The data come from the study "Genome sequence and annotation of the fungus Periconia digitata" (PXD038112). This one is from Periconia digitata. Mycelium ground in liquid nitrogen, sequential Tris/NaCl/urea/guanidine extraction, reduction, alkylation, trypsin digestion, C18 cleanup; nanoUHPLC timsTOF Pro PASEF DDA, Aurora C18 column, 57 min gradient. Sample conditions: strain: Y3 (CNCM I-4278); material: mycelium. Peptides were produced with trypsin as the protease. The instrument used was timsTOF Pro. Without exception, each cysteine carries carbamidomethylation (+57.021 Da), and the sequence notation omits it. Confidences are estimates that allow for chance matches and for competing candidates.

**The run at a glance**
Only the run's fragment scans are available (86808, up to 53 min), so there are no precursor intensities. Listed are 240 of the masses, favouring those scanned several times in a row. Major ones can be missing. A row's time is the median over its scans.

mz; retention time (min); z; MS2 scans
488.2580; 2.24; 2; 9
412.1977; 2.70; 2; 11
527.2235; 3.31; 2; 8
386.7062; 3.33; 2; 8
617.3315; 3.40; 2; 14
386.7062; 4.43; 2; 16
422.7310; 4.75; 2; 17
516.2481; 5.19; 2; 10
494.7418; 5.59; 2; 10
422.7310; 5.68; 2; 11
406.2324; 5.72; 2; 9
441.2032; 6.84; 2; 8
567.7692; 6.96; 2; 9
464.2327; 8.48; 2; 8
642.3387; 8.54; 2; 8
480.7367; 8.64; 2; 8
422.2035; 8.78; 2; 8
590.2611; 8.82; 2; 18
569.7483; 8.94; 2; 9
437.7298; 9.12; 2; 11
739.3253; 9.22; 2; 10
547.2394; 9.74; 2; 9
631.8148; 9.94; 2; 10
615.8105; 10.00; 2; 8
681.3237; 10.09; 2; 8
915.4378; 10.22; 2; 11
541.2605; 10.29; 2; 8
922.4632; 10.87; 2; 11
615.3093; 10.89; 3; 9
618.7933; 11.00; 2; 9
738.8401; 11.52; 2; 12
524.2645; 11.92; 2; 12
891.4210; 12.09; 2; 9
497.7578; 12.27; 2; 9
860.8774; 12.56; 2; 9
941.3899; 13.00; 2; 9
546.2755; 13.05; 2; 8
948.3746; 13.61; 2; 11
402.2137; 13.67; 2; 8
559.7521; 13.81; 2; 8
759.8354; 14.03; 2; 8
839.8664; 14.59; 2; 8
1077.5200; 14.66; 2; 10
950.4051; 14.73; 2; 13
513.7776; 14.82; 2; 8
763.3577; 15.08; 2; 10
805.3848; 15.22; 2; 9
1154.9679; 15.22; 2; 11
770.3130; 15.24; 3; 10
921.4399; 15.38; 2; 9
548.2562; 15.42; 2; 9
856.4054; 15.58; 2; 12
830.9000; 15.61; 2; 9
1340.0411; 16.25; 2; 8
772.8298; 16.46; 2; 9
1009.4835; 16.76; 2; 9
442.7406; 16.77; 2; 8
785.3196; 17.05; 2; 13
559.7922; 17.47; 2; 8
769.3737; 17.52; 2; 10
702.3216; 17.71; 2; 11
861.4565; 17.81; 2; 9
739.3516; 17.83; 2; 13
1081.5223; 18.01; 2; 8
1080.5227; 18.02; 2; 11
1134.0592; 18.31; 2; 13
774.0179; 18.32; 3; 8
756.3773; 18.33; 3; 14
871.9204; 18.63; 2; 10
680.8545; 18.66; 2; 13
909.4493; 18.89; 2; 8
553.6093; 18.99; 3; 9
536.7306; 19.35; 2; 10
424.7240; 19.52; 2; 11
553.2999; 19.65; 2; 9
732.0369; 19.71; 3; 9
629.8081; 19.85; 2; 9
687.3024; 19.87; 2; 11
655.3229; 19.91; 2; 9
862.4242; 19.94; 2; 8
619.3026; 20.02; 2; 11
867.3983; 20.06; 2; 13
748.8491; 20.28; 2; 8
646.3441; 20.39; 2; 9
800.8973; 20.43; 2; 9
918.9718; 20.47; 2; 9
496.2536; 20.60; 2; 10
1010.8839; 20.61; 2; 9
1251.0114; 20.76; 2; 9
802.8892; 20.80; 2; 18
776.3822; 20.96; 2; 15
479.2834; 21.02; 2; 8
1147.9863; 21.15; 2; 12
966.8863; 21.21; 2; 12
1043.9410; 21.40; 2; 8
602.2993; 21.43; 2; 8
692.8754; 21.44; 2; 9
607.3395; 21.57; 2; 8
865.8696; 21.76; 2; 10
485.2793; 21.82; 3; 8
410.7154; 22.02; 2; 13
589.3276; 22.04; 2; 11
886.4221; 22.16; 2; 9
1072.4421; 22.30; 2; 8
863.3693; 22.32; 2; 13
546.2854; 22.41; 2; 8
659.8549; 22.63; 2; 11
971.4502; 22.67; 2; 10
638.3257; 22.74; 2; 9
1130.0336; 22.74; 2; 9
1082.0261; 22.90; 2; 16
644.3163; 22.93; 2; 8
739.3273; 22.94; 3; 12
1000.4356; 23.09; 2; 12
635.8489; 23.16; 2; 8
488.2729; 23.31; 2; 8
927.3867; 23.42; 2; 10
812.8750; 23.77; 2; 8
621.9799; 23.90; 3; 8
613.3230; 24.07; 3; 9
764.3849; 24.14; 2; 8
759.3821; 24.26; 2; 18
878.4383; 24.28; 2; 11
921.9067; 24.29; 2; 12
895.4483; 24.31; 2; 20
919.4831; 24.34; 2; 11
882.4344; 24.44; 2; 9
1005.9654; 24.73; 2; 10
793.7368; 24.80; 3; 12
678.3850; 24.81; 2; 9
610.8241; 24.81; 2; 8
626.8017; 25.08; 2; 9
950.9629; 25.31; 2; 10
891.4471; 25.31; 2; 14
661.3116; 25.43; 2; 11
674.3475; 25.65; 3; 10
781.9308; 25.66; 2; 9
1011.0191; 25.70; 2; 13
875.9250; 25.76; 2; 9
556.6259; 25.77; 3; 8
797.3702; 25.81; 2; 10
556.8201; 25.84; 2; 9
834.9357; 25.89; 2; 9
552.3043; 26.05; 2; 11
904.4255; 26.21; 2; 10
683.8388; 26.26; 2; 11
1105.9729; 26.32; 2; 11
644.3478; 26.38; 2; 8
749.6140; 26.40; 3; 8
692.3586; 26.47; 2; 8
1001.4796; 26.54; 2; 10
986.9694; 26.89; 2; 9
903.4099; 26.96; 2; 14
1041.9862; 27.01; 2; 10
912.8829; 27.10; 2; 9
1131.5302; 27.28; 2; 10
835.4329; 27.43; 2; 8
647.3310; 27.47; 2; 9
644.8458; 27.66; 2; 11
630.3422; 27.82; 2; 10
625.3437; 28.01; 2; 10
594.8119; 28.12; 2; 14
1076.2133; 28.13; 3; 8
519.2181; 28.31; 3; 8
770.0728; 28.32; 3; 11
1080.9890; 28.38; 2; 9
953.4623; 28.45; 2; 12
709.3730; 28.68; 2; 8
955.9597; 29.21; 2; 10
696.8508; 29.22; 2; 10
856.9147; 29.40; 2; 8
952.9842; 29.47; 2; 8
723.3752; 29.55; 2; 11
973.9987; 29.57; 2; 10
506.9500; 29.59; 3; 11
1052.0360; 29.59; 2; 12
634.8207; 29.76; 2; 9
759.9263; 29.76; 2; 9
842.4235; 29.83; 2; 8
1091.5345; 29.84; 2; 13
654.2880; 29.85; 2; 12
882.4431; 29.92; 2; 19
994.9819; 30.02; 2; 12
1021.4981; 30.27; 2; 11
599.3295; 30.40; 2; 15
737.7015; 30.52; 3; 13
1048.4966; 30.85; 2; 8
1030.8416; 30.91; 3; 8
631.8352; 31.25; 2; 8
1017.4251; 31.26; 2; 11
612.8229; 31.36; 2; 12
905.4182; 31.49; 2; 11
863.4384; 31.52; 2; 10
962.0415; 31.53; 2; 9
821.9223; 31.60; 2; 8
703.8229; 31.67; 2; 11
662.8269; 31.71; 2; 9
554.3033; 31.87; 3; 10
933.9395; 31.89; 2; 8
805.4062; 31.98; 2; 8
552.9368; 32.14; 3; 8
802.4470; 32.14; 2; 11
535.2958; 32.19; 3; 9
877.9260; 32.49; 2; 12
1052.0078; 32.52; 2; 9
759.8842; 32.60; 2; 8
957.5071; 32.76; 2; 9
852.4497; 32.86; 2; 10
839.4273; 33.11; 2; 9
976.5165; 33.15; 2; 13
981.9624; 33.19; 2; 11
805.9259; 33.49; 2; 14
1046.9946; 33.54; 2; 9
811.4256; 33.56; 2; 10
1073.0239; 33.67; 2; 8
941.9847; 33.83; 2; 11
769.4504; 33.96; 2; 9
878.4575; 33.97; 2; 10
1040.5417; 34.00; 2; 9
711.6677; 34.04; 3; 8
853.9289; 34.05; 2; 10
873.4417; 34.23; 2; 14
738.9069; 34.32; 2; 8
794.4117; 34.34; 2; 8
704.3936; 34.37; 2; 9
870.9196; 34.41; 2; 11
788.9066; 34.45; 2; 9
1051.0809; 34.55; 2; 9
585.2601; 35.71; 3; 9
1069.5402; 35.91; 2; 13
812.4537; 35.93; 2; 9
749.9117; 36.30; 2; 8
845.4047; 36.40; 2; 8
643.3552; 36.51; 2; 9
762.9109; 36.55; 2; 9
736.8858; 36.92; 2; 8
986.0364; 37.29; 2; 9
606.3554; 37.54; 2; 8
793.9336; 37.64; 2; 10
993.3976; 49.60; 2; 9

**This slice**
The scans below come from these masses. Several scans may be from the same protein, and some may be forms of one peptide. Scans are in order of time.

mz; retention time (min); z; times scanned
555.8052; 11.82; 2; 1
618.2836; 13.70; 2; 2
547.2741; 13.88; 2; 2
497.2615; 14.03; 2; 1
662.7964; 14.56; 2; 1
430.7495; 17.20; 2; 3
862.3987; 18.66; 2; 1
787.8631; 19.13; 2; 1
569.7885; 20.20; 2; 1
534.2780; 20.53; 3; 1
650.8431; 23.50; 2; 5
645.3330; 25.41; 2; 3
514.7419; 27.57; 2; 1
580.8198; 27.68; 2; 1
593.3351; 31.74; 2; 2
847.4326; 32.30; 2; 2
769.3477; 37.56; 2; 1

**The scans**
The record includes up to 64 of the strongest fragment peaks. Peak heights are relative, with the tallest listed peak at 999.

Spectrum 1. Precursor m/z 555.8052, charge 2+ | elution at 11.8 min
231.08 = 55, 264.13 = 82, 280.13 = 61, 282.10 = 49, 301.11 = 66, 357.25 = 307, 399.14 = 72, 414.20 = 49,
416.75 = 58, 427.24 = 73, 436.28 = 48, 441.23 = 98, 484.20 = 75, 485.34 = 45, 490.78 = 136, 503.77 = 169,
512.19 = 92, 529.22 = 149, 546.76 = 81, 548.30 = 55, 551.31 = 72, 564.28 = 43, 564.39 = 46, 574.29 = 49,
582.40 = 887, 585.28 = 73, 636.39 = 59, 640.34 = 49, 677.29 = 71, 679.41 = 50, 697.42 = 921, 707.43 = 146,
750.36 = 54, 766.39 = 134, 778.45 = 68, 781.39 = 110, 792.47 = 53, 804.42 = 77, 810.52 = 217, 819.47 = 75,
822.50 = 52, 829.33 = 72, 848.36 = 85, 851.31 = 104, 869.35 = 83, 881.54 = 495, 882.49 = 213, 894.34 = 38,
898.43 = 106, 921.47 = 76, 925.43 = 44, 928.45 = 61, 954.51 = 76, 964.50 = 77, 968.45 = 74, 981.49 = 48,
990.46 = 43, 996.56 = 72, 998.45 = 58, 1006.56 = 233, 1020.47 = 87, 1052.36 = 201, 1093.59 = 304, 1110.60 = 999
Plausible peptides:
- NDALDPKPIK (99%)
Source protein: Ribonucleoside-diphosphate reductase (PDIGIT_LOCUS11411, A0A9W4XNR6)
Peak annotations: 357.25: y3; 414.20: b4; 485.34: y4; 512.19: b5-NH3; 529.22: b5; 582.40: y5; 679.41: y6-H2O; 697.42: y6; 810.52: y7; 881.54: y8; 964.50: b9; 996.56: y9

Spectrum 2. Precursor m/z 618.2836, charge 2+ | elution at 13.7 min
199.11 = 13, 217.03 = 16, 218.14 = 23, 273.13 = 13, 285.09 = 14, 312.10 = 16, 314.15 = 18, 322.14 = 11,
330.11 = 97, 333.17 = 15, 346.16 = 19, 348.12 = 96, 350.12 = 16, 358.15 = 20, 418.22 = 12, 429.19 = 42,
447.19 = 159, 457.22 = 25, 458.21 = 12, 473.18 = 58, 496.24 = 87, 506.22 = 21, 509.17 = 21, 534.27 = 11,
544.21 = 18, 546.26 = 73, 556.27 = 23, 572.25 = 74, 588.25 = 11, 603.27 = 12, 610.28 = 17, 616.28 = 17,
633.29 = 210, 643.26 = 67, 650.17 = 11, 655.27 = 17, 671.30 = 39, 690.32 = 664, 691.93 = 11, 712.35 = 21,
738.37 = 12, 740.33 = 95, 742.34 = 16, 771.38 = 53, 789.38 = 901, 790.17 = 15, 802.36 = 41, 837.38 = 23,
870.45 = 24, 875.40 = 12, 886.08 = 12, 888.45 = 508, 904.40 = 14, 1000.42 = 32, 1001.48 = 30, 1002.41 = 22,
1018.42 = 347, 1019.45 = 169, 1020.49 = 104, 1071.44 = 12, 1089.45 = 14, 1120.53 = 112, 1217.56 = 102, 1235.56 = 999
Plausible peptides:
- DTMVVGHYDAK (99%)
Source protein: GOLD domain-containing protein (PDIGIT_LOCUS11206, A0A9W4UPN1)
Peak annotations: 330.11: b3-H2O; 333.17: y3; 348.12: b3; 358.15: int(GHY); 447.19: b4; 457.22: int(VGHY); 473.18: int(GHYD); 496.24: y4; 546.26: b5; 603.27: b6; 633.29: y5; 690.32: y6; 740.33: b7; 771.38: y7-H2O; 789.38: y7; 870.45: y8-H2O; 888.45: y8; 1000.42: b9-H2O; 1001.48: y9-H2O; 1018.42: b9; 1071.44: b10-H2O; 1089.45: b10; 1120.53: y10; 1235.56: precursor

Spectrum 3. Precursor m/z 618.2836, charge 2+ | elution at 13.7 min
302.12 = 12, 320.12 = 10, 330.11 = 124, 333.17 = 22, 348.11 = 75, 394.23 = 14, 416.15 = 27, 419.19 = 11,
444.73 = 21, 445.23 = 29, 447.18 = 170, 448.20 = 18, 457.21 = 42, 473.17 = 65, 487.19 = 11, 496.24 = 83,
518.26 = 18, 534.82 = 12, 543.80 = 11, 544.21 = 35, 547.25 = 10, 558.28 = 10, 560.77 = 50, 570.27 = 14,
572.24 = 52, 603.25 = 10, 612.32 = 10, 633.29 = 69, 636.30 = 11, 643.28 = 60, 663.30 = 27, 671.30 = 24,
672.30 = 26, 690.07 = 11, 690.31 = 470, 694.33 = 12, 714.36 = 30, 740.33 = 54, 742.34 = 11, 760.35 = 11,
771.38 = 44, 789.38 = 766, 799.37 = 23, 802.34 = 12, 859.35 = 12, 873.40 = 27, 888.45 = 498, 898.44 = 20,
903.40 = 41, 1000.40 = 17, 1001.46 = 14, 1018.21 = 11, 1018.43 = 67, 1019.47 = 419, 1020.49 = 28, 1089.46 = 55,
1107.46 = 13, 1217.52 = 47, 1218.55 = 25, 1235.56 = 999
The same precursor as scan 2 and at about the same time. The peaks in common include scan 2's b9, b10, y3, y4, y5, y6, y7 and y8.
Plausible peptides:
- DTMVVGHYDAK (99%)
Source protein: GOLD domain-containing protein (PDIGIT_LOCUS11206, A0A9W4UPN1)
Peak annotations: 320.12: a3; 330.11: b3-H2O; 333.17: y3; 416.15: int(HYD); 444.73: y8++; 447.18: b4; 473.17: int(GHYD); 487.19: int(HYDA); 496.24: y4; 560.77: y10++; 633.29: y5; 672.30: y6-H2O; 690.31: y6; 740.33: b7; 771.38: y7-H2O; 789.38: y7; 888.45: y8; 903.40: b8; 1000.40: b9-H2O; 1001.46: y9-H2O; 1018.43: b9; 1019.47: y9; 1089.46: b10; 1235.56: precursor

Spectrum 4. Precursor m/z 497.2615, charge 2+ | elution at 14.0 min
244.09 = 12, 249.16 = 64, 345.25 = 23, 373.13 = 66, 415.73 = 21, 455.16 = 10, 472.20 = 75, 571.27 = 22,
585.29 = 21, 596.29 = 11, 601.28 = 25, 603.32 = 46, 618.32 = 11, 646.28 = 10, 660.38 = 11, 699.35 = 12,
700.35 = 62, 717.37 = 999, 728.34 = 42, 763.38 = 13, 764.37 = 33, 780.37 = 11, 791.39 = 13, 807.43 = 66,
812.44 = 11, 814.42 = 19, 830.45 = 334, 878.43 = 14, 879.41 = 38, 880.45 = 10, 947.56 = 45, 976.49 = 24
Plausible peptides:
- YINEEVVK (99%)
Source protein: Xaa-Pro aminopeptidase (PDIGIT_LOCUS9784, A0A9W4XLT0)
Peak annotations: 244.09: int(NE); 249.16: a2; 345.25: y3; 373.13: int(NEE); 415.73: y7++; 472.20: int(NEEV); 603.32: y5; 699.35: y6-H2O; 700.35: y6-NH3; 717.37: y6; 812.44: y7-H2O; 830.45: y7

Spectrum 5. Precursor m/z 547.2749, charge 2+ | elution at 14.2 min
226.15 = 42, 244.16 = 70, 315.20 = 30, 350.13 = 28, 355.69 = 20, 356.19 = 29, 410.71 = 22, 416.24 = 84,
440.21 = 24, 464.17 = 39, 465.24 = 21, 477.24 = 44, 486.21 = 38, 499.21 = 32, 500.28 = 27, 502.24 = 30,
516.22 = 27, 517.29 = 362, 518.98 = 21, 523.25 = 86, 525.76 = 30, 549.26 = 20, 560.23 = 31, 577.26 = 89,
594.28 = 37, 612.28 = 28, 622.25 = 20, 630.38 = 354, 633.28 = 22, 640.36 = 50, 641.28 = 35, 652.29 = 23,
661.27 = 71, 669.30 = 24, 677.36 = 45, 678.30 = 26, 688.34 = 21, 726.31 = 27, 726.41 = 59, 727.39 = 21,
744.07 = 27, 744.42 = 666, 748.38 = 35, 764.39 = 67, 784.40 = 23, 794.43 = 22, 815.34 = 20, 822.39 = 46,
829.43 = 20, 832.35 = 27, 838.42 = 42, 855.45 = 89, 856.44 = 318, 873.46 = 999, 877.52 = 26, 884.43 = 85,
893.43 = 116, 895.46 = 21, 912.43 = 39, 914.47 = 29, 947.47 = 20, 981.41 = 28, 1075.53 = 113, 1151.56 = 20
Plausible peptides:
- GYENLTTAPK (99%)
Source protein: Xaa-Pro aminopeptidase (PDIGIT_LOCUS9784, A0A9W4XLT0)
Peak annotations: 244.16: y2; 315.20: y3; 350.13: b3; 416.24: y4; 464.17: b4; 517.29: y5; 549.26: a5; 560.23: b5-NH3; 577.26: b5; 630.38: y6; 661.27: b6-NH3; 678.30: b6; 726.41: y7-H2O; 727.39: y7-NH3; 744.42: y7; 855.45: y8-H2O; 856.44: y8-NH3; 873.46: y8

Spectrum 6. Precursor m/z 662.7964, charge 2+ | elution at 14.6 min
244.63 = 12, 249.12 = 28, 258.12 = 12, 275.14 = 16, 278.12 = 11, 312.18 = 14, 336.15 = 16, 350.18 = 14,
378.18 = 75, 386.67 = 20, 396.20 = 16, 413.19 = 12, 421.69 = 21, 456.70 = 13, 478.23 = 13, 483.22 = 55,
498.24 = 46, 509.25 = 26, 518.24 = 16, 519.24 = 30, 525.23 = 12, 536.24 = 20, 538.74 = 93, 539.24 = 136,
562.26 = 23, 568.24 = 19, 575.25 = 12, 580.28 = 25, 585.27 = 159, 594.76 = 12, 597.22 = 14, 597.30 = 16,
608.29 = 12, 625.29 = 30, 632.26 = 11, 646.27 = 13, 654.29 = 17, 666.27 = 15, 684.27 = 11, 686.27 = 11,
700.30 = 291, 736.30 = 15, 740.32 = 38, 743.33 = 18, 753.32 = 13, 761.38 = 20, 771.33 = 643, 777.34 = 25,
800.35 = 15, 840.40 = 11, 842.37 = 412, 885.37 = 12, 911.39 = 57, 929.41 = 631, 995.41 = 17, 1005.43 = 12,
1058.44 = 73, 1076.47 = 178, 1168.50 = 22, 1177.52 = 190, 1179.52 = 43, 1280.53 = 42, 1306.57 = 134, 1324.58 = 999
Plausible peptides:
- FTFSAADSGEHR (99%)
Source protein: GOLD domain-containing protein (PDIGIT_LOCUS11206, A0A9W4UPN1)
Peak annotations: 249.12: b2; 312.18: y2; 336.15: int(TFS); 378.18: b3-H2O; 421.69: y8++; 483.22: b4; 498.24: y4; 536.24: b5-H2O; 538.74: y10++; 568.24: y5-NH3; 585.27: y5; 597.30: a6; 625.29: b6; 654.29: precursor-NH3++; 700.30: y6; 740.32: b7; 753.32: y7-H2O; 771.33: y7; 842.37: y8; 911.39: y9-H2O; 929.41: y9; 995.41: b10-H2O; 1076.47: y10; 1177.52: y11; 1324.58: precursor

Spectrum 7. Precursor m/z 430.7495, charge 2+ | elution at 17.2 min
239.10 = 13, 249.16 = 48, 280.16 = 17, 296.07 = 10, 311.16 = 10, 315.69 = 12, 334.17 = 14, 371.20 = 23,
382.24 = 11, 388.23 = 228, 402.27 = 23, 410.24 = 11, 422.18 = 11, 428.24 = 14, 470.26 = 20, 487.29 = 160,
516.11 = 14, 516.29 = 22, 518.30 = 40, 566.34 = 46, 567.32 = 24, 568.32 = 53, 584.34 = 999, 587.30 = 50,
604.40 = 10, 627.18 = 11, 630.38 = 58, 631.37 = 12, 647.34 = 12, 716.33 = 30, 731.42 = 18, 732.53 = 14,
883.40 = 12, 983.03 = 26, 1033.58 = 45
Plausible peptides:
- YLPVGGVR (75%)
Source protein: Xaa-Pro aminopeptidase (PDIGIT_LOCUS9784, A0A9W4XLT0), if the peptide is right
Peak annotations: 249.16: a2; 371.20: y4-NH3; 388.23: y4; 410.24: int(PVGGV); 487.29: y5; 567.32: y6-NH3; 584.34: y6

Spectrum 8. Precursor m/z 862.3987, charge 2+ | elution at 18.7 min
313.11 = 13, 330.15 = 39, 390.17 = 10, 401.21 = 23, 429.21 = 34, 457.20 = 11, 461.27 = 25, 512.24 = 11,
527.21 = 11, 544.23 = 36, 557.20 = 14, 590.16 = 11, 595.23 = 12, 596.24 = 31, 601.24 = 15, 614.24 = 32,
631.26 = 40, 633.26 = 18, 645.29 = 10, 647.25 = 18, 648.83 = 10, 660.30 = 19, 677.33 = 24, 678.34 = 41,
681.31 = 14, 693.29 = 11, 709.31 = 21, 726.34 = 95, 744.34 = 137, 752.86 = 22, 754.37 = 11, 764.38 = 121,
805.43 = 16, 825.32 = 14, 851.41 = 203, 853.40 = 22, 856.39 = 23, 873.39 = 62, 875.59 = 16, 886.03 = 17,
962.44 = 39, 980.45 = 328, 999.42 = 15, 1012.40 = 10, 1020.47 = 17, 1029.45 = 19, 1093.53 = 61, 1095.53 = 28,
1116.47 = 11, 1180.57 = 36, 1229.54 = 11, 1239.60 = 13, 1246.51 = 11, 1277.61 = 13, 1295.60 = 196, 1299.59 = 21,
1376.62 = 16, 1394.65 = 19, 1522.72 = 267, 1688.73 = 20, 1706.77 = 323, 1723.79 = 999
Plausible peptides:
- SNQVDSIESSSENSLK (99%)
Source protein: Ribosomal protein S2 (PDIGIT_LOCUS11620, A0A9W4ULR0)
Peak annotations: 313.11: b3-NH3; 330.15: b3; 401.21: a4; 429.21: b4; 461.27: y4; 527.21: b5-NH3; 544.23: b5; 614.24: b6-NH3; 631.26: b6; 726.34: b7-H2O; 744.34: b7; 752.86: y14-H2O++; 764.38: y7; 851.41: y8; 853.40: precursor-H2O++; 873.39: b8; 962.44: y9-H2O; 980.45: y9; 1029.45: b10-H2O; 1093.53: y10; 1116.47: b11-H2O; 1180.57: y11; 1246.51: b12-NH3; 1277.61: y12-H2O; 1295.60: y12; 1394.65: y13; 1522.72: y14; 1723.79: precursor

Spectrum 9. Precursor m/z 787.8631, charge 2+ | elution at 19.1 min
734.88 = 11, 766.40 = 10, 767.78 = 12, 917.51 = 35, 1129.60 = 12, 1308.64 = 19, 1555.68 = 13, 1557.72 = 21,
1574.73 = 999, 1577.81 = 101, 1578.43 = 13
Plausible peptides:
- HEEELNSAIVYDR (60%)
Source protein: Ribonucleoside-diphosphate reductase (PDIGIT_LOCUS11411, A0A9W4XNR6), if the peptide is right
Peak annotations: 1308.64: y11

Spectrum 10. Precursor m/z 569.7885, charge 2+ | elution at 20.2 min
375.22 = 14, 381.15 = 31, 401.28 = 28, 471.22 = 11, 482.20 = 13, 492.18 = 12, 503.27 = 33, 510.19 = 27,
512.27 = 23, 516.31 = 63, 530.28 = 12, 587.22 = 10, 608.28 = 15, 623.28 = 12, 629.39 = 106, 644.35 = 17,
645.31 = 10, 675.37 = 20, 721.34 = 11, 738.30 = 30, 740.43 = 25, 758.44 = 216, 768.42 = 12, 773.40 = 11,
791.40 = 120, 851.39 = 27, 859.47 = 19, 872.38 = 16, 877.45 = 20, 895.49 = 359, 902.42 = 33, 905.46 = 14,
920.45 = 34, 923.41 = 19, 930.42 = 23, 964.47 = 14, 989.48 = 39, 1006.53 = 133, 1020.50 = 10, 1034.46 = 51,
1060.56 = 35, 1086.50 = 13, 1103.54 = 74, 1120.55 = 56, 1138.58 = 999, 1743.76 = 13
Plausible peptides:
- DQHEIDLIR (99%)
Source protein: Xaa-Pro aminopeptidase (PDIGIT_LOCUS9784, A0A9W4XLT0)
Peak annotations: 381.15: b3; 401.28: y3; 482.20: a4; 492.18: b4-H2O; 503.27: y8-H2O++; 510.19: b4; 512.27: y8++; 516.31: y4; 623.28: b5; 629.39: y5; 738.30: b6; 740.43: y6-H2O; 758.44: y6; 851.39: b7; 895.49: y7; 964.47: b8; 1006.53: y8-NH3; 1138.58: precursor

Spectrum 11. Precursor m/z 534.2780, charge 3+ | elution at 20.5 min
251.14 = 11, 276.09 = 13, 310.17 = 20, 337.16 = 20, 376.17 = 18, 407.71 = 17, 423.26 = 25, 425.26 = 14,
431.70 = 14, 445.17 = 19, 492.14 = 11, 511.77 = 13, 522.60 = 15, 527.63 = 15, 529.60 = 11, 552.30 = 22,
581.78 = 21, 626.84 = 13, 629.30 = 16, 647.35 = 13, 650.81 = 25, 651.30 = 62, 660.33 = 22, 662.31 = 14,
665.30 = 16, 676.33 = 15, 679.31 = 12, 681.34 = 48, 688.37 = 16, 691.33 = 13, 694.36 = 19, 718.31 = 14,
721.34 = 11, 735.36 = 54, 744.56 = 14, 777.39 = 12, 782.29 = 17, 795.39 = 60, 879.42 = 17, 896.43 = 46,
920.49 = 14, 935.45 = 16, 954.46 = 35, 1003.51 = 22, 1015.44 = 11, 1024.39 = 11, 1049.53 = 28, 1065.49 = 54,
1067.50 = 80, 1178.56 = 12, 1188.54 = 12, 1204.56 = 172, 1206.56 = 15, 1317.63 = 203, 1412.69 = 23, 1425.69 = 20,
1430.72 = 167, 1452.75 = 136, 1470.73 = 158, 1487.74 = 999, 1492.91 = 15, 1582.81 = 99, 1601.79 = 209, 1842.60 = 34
Plausible peptides:
- LGILHNGTNEEIYK (99%)
Source protein: Xaa-Pro aminopeptidase (PDIGIT_LOCUS9784, A0A9W4XLT0)
Peak annotations: 310.17: y2; 423.26: y3; 552.30: y4; 650.81: y11-NH3++; 681.34: y5; 688.37: b7-NH3; 735.36: y13-H2O++; 777.39: y6-H2O; 795.39: y6; 879.42: y7-NH3; 896.43: y7; 920.49: b9; 935.45: y8-H2O; 1049.53: b10; 1067.50: y9; 1178.56: b11; 1204.56: y10; 1317.63: y11; 1412.69: y12-H2O; 1430.72: y12; 1470.73: y13-NH3; 1487.74: y13

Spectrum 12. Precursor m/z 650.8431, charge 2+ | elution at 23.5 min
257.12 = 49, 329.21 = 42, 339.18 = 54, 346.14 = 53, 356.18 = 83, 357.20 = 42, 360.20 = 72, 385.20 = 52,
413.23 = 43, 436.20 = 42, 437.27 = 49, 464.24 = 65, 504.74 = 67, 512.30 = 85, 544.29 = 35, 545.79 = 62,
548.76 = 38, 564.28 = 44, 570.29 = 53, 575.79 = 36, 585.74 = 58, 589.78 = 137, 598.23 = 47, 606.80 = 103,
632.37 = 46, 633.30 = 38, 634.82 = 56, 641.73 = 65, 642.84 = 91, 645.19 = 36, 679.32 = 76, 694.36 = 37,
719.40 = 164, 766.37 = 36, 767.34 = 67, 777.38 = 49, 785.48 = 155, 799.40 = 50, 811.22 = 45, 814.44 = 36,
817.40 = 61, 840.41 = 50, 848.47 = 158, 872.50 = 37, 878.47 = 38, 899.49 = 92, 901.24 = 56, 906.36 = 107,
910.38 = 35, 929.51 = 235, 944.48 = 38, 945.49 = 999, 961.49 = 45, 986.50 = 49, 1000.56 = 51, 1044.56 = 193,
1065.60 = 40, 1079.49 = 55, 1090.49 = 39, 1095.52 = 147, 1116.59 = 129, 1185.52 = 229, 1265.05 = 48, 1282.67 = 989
Plausible peptides:
- QQVPESPQIFK (99%)
Source protein: Xaa-Pro aminopeptidase (PDIGIT_LOCUS9784, A0A9W4XLT0)
Peak annotations: 257.12: b2; 356.18: b3; 360.20: y6++; 464.24: y8-H2O++; 564.28: b5-H2O; 632.37: y5; 719.40: y6; 766.37: b7; 945.49: y8; 1044.56: y9

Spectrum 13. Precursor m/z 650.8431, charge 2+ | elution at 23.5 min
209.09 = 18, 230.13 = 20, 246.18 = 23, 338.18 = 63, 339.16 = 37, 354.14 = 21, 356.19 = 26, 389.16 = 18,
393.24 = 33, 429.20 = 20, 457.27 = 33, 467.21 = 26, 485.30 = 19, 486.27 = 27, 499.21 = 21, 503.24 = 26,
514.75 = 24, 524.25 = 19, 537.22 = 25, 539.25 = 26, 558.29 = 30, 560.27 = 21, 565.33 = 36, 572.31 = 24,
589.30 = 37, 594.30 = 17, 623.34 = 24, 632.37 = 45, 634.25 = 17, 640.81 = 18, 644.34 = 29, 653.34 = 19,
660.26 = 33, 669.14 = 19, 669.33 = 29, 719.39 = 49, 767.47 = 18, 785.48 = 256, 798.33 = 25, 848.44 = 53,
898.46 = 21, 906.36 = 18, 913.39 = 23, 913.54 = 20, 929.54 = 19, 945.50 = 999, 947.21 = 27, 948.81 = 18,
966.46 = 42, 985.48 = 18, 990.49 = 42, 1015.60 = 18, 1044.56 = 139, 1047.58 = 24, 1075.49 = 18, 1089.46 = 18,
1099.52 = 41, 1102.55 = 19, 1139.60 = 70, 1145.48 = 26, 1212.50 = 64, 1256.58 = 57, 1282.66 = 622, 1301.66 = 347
Same precursor as scan 12 and at about the same time. Recurring here: that scan's b3, y5, y6, y8 and y9.
Plausible peptides:
- QQVPESPQIFK (90%)
Source protein: Xaa-Pro aminopeptidase (PDIGIT_LOCUS9784, A0A9W4XLT0)
Peak annotations: 338.18: b3-H2O; 339.16: b3-NH3; 356.19: b3; 486.27: int(PQIF); 632.37: y5; 669.33: b6; 719.39: y6; 848.44: y7; 945.50: y8; 990.49: b9-NH3; 1044.56: y9

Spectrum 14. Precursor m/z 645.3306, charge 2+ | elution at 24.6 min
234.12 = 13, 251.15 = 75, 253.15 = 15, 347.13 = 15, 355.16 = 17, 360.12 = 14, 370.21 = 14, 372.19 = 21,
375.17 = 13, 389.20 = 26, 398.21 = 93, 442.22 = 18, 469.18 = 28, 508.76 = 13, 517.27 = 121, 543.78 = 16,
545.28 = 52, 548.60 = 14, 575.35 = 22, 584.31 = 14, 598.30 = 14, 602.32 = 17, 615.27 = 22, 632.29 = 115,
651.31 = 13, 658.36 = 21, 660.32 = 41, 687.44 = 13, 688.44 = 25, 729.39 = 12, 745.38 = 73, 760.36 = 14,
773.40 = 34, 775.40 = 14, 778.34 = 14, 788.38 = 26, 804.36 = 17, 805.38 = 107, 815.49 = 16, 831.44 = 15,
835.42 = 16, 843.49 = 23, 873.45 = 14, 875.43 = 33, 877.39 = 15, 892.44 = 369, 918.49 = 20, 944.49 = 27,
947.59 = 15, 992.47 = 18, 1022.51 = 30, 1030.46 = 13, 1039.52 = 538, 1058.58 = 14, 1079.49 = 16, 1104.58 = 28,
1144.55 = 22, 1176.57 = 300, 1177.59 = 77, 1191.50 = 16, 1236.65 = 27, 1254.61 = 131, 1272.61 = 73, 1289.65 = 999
Plausible peptides:
- LHFFIDGANQK (99%)
Source protein: GOLD domain-containing protein (PDIGIT_LOCUS11206, A0A9W4UPN1)
Peak annotations: 251.15: b2; 372.19: y3-NH3; 398.21: b3; 442.22: b8-H2O++; 517.27: y5; 545.28: b4; 615.27: y6-NH3; 632.29: y6; 658.36: b5; 745.38: y7; 773.40: b6; 875.43: y8-NH3; 892.44: y8; 1039.52: y9; 1176.57: y10; 1289.65: precursor

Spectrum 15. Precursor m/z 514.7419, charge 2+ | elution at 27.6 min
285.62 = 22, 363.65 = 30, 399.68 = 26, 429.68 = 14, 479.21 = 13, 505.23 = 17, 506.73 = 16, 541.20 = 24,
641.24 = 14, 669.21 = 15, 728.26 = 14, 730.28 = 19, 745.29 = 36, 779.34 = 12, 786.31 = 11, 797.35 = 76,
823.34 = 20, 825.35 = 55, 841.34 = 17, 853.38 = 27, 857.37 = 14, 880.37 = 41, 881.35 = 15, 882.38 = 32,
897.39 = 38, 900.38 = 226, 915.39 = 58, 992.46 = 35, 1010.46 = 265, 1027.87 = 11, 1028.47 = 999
Plausible peptides: none found

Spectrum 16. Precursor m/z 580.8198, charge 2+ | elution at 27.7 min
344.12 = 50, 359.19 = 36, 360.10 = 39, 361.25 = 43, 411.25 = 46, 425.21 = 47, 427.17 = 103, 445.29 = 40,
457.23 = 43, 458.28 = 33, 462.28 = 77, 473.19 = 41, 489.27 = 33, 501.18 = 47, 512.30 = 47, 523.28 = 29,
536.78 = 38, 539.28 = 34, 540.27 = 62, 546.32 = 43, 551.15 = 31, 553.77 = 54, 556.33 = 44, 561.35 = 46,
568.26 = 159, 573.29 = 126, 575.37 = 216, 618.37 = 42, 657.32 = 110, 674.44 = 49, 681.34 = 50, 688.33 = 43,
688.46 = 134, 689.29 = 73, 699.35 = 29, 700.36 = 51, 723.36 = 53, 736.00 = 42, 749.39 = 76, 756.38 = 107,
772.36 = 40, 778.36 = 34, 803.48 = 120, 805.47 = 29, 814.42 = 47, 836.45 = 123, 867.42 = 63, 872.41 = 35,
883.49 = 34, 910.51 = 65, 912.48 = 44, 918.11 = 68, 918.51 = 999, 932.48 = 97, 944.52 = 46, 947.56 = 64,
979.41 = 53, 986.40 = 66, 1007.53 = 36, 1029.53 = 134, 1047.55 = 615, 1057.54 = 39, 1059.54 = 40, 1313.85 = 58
Plausible peptides:
- IEDDILITTK (99%)
Source protein: Xaa-Pro aminopeptidase (PDIGIT_LOCUS9784, A0A9W4XLT0)
Peak annotations: 360.10: int(EDD); 457.23: int(DDIL); 462.28: y4; 473.19: b4; 568.26: b5-H2O; 575.37: y5; 681.34: b6-H2O; 688.46: y6; 699.35: b6; 803.48: y7; 918.51: y8; 1029.53: y9-H2O; 1047.55: y9

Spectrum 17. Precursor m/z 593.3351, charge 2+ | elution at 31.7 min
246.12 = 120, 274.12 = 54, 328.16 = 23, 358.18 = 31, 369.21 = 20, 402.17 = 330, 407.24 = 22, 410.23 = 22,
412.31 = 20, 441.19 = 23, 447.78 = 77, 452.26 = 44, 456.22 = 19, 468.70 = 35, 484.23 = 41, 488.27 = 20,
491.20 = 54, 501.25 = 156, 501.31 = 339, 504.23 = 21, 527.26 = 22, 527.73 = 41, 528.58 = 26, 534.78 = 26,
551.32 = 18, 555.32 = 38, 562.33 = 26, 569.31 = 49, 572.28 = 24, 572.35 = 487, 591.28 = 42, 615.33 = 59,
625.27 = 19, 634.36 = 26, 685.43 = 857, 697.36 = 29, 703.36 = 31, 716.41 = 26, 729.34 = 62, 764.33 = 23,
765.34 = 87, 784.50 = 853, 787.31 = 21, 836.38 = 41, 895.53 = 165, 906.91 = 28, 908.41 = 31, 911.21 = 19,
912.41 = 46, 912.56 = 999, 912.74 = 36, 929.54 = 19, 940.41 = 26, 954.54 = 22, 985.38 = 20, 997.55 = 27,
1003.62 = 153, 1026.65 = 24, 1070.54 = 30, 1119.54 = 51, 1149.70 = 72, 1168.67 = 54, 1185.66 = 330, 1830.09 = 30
Plausible peptides:
- CIQVIAGVLGR (99%)
Source protein: Ribosomal protein S2 (PDIGIT_LOCUS11620, A0A9W4ULR0)
Peak annotations: 246.12: a2; 274.12: b2; 402.17: b3; 501.25: b4; 501.31: y5; 555.32: y6-NH3; 572.35: y6; 685.43: y7; 784.50: y8; 895.53: y9-NH3; 912.56: y9; 954.54: b9; 1185.66: precursor

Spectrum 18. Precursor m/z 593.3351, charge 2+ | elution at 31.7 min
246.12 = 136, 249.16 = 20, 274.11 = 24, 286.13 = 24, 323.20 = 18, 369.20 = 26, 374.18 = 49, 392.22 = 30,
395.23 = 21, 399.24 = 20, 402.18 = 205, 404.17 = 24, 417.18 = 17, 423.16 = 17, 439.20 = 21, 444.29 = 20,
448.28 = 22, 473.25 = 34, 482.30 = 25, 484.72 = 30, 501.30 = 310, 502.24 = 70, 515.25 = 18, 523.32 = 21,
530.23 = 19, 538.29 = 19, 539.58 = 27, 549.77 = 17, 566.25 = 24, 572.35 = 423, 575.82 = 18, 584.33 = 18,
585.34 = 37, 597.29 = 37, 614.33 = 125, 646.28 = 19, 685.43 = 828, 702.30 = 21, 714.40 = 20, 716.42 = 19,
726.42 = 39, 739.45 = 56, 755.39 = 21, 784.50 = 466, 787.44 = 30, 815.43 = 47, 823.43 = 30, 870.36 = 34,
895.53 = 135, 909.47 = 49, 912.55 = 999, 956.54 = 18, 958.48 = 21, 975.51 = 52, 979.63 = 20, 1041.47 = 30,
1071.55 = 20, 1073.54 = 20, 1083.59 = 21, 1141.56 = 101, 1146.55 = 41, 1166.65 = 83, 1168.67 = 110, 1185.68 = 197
Same precursor as scan 17 and at about the same time. Recurring here: that scan's b2, b3, y5, y6, y7, y8 and y9.
Plausible peptides:
- CIQVIAGVLGR (99%)
Source protein: Ribosomal protein S2 (PDIGIT_LOCUS11620, A0A9W4ULR0)
Peak annotations: 246.12: a2; 274.11: b2; 374.18: a3; 402.18: b3; 444.29: y4; 501.30: y5; 572.35: y6; 584.33: precursor-H2O++; 597.29: b5-NH3; 614.33: b5; 685.43: y7; 784.50: y8; 823.43: b8-H2O; 895.53: y9-NH3; 912.55: y9

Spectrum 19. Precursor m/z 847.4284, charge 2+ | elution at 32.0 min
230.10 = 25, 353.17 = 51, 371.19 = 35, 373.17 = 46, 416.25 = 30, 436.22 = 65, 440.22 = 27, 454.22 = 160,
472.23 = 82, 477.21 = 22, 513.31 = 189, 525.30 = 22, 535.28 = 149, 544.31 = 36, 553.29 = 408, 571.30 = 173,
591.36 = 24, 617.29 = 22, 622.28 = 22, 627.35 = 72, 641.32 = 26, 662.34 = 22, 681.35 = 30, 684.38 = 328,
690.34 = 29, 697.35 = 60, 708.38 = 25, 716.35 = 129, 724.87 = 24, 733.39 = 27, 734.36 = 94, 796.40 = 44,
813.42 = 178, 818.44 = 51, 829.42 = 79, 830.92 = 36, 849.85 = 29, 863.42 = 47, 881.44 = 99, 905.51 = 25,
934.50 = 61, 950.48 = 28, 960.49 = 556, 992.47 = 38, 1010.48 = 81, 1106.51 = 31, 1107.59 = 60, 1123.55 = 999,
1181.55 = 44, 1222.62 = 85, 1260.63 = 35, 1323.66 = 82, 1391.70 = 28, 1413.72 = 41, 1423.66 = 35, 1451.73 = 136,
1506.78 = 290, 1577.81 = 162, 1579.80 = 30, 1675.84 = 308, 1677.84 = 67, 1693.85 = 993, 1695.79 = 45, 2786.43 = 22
Plausible peptides:
- ELQTVYFEGNPLQR (99%)
Source protein: Protein phosphatase 1 regulatory subunit 7 (PDIGIT_LOCUS10409, A0A9W4UIP2)
Peak annotations: 371.19: b3; 454.22: b4-H2O; 472.23: b4; 513.31: y4; 553.29: b5-H2O; 571.30: b5; 627.35: y5; 662.34: y11++; 684.38: y6; 716.35: b6-H2O; 734.36: b6; 796.40: y7-NH3; 813.42: y7; 863.42: b7-H2O; 881.44: b7; 960.49: y8; 992.47: b8-H2O; 1010.48: b8; 1106.51: y9-NH3; 1123.55: y9; 1181.55: b10; 1222.62: y10; 1323.66: y11; 1391.70: b12; 1451.73: y12; 1693.85: precursor

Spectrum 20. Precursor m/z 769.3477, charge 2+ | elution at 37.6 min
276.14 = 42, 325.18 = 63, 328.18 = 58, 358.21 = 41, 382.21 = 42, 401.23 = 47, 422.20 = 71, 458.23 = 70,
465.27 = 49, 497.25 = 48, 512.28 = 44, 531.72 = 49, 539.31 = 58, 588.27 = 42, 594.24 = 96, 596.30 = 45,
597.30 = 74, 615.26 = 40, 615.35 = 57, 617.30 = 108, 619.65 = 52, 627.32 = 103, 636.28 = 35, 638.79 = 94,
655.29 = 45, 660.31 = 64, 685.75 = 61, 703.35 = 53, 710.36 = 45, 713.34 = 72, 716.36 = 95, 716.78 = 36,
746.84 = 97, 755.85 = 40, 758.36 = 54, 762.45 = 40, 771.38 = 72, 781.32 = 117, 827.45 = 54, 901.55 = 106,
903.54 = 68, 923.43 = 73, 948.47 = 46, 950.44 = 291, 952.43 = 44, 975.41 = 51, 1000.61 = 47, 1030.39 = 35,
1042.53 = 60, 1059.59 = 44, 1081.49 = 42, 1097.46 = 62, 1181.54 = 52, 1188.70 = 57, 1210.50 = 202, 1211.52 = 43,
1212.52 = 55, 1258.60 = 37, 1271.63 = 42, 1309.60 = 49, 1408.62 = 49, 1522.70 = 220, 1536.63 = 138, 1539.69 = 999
Plausible peptides:
- DLVEMGLWSDNMK (90%)
Source protein: Ribonucleoside-diphosphate reductase (PDIGIT_LOCUS11411, A0A9W4XNR6)
Peak annotations: 328.18: b3; 588.27: b5; 594.24: y5; 655.29: y11++; 758.36: b7; 950.44: y8; 1081.49: y9; 1210.50: y10; 1309.60: y11

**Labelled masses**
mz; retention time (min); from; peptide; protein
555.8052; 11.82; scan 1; NDALDPKPIK; Ribonucleoside-diphosphate reductase (A0A9W4XNR6)
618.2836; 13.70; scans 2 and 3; DTMVVGHYDAK; GOLD domain-containing protein (A0A9W4UPN1)
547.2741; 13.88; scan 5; GYENLTTAPK; Xaa-Pro aminopeptidase (A0A9W4XLT0)
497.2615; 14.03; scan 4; YINEEVVK; Xaa-Pro aminopeptidase (A0A9W4XLT0)
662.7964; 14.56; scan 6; FTFSAADSGEHR; GOLD domain-containing protein (A0A9W4UPN1)
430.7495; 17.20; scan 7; YLPVGGVR (uncertain); Xaa-Pro aminopeptidase (A0A9W4XLT0), if the peptide is right
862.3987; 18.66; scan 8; SNQVDSIESSSENSLK; Ribosomal protein S2 (A0A9W4ULR0)
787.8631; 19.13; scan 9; HEEELNSAIVYDR (uncertain); Ribonucleoside-diphosphate reductase (A0A9W4XNR6), if the peptide is right
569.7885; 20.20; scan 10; DQHEIDLIR; Xaa-Pro aminopeptidase (A0A9W4XLT0)
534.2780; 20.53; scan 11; LGILHNGTNEEIYK; Xaa-Pro aminopeptidase (A0A9W4XLT0)
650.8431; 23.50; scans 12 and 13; QQVPESPQIFK; Xaa-Pro aminopeptidase (A0A9W4XLT0)
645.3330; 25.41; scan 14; LHFFIDGANQK; GOLD domain-containing protein (A0A9W4UPN1)
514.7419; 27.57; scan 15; unassigned; -
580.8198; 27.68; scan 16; IEDDILITTK; Xaa-Pro aminopeptidase (A0A9W4XLT0)
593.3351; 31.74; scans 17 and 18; CIQVIAGVLGR; Ribosomal protein S2 (A0A9W4ULR0)
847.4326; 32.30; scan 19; ELQTVYFEGNPLQR; Protein phosphatase 1 regulatory subunit 7 (A0A9W4UIP2)
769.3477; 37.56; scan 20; DLVEMGLWSDNMK; Ribonucleoside-diphosphate reductase (A0A9W4XNR6)

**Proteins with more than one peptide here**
- Scans 1 and 20: 2 peptides of Ribonucleoside-diphosphate reductase (PDIGIT_LOCUS11411, A0A9W4XNR6). These scans cover residues 645-657 and 823-832 of its 900 residues. Scan 9 may belong here too.
- Scans 2, 3, 6 and 14: 3 peptides of GOLD domain-containing protein (PDIGIT_LOCUS11206, A0A9W4UPN1). These scans cover residues 20-30, 39-49 and 91-102 of its 222 residues.
- Scans 4, 5, 10, 11, 12, 13 and 16: 6 peptides of Xaa-Pro aminopeptidase (PDIGIT_LOCUS9784, A0A9W4XLT0). These scans cover residues 154-164, 183-191, 335-348, 452-459 and 469-488 of its 906 residues. Scan 7 may belong here too.
- Scans 8, 17 and 18: 2 peptides of Ribosomal protein S2 (PDIGIT_LOCUS11620, A0A9W4ULR0). These scans cover residues 79-94 and 355-365 of its 421 residues.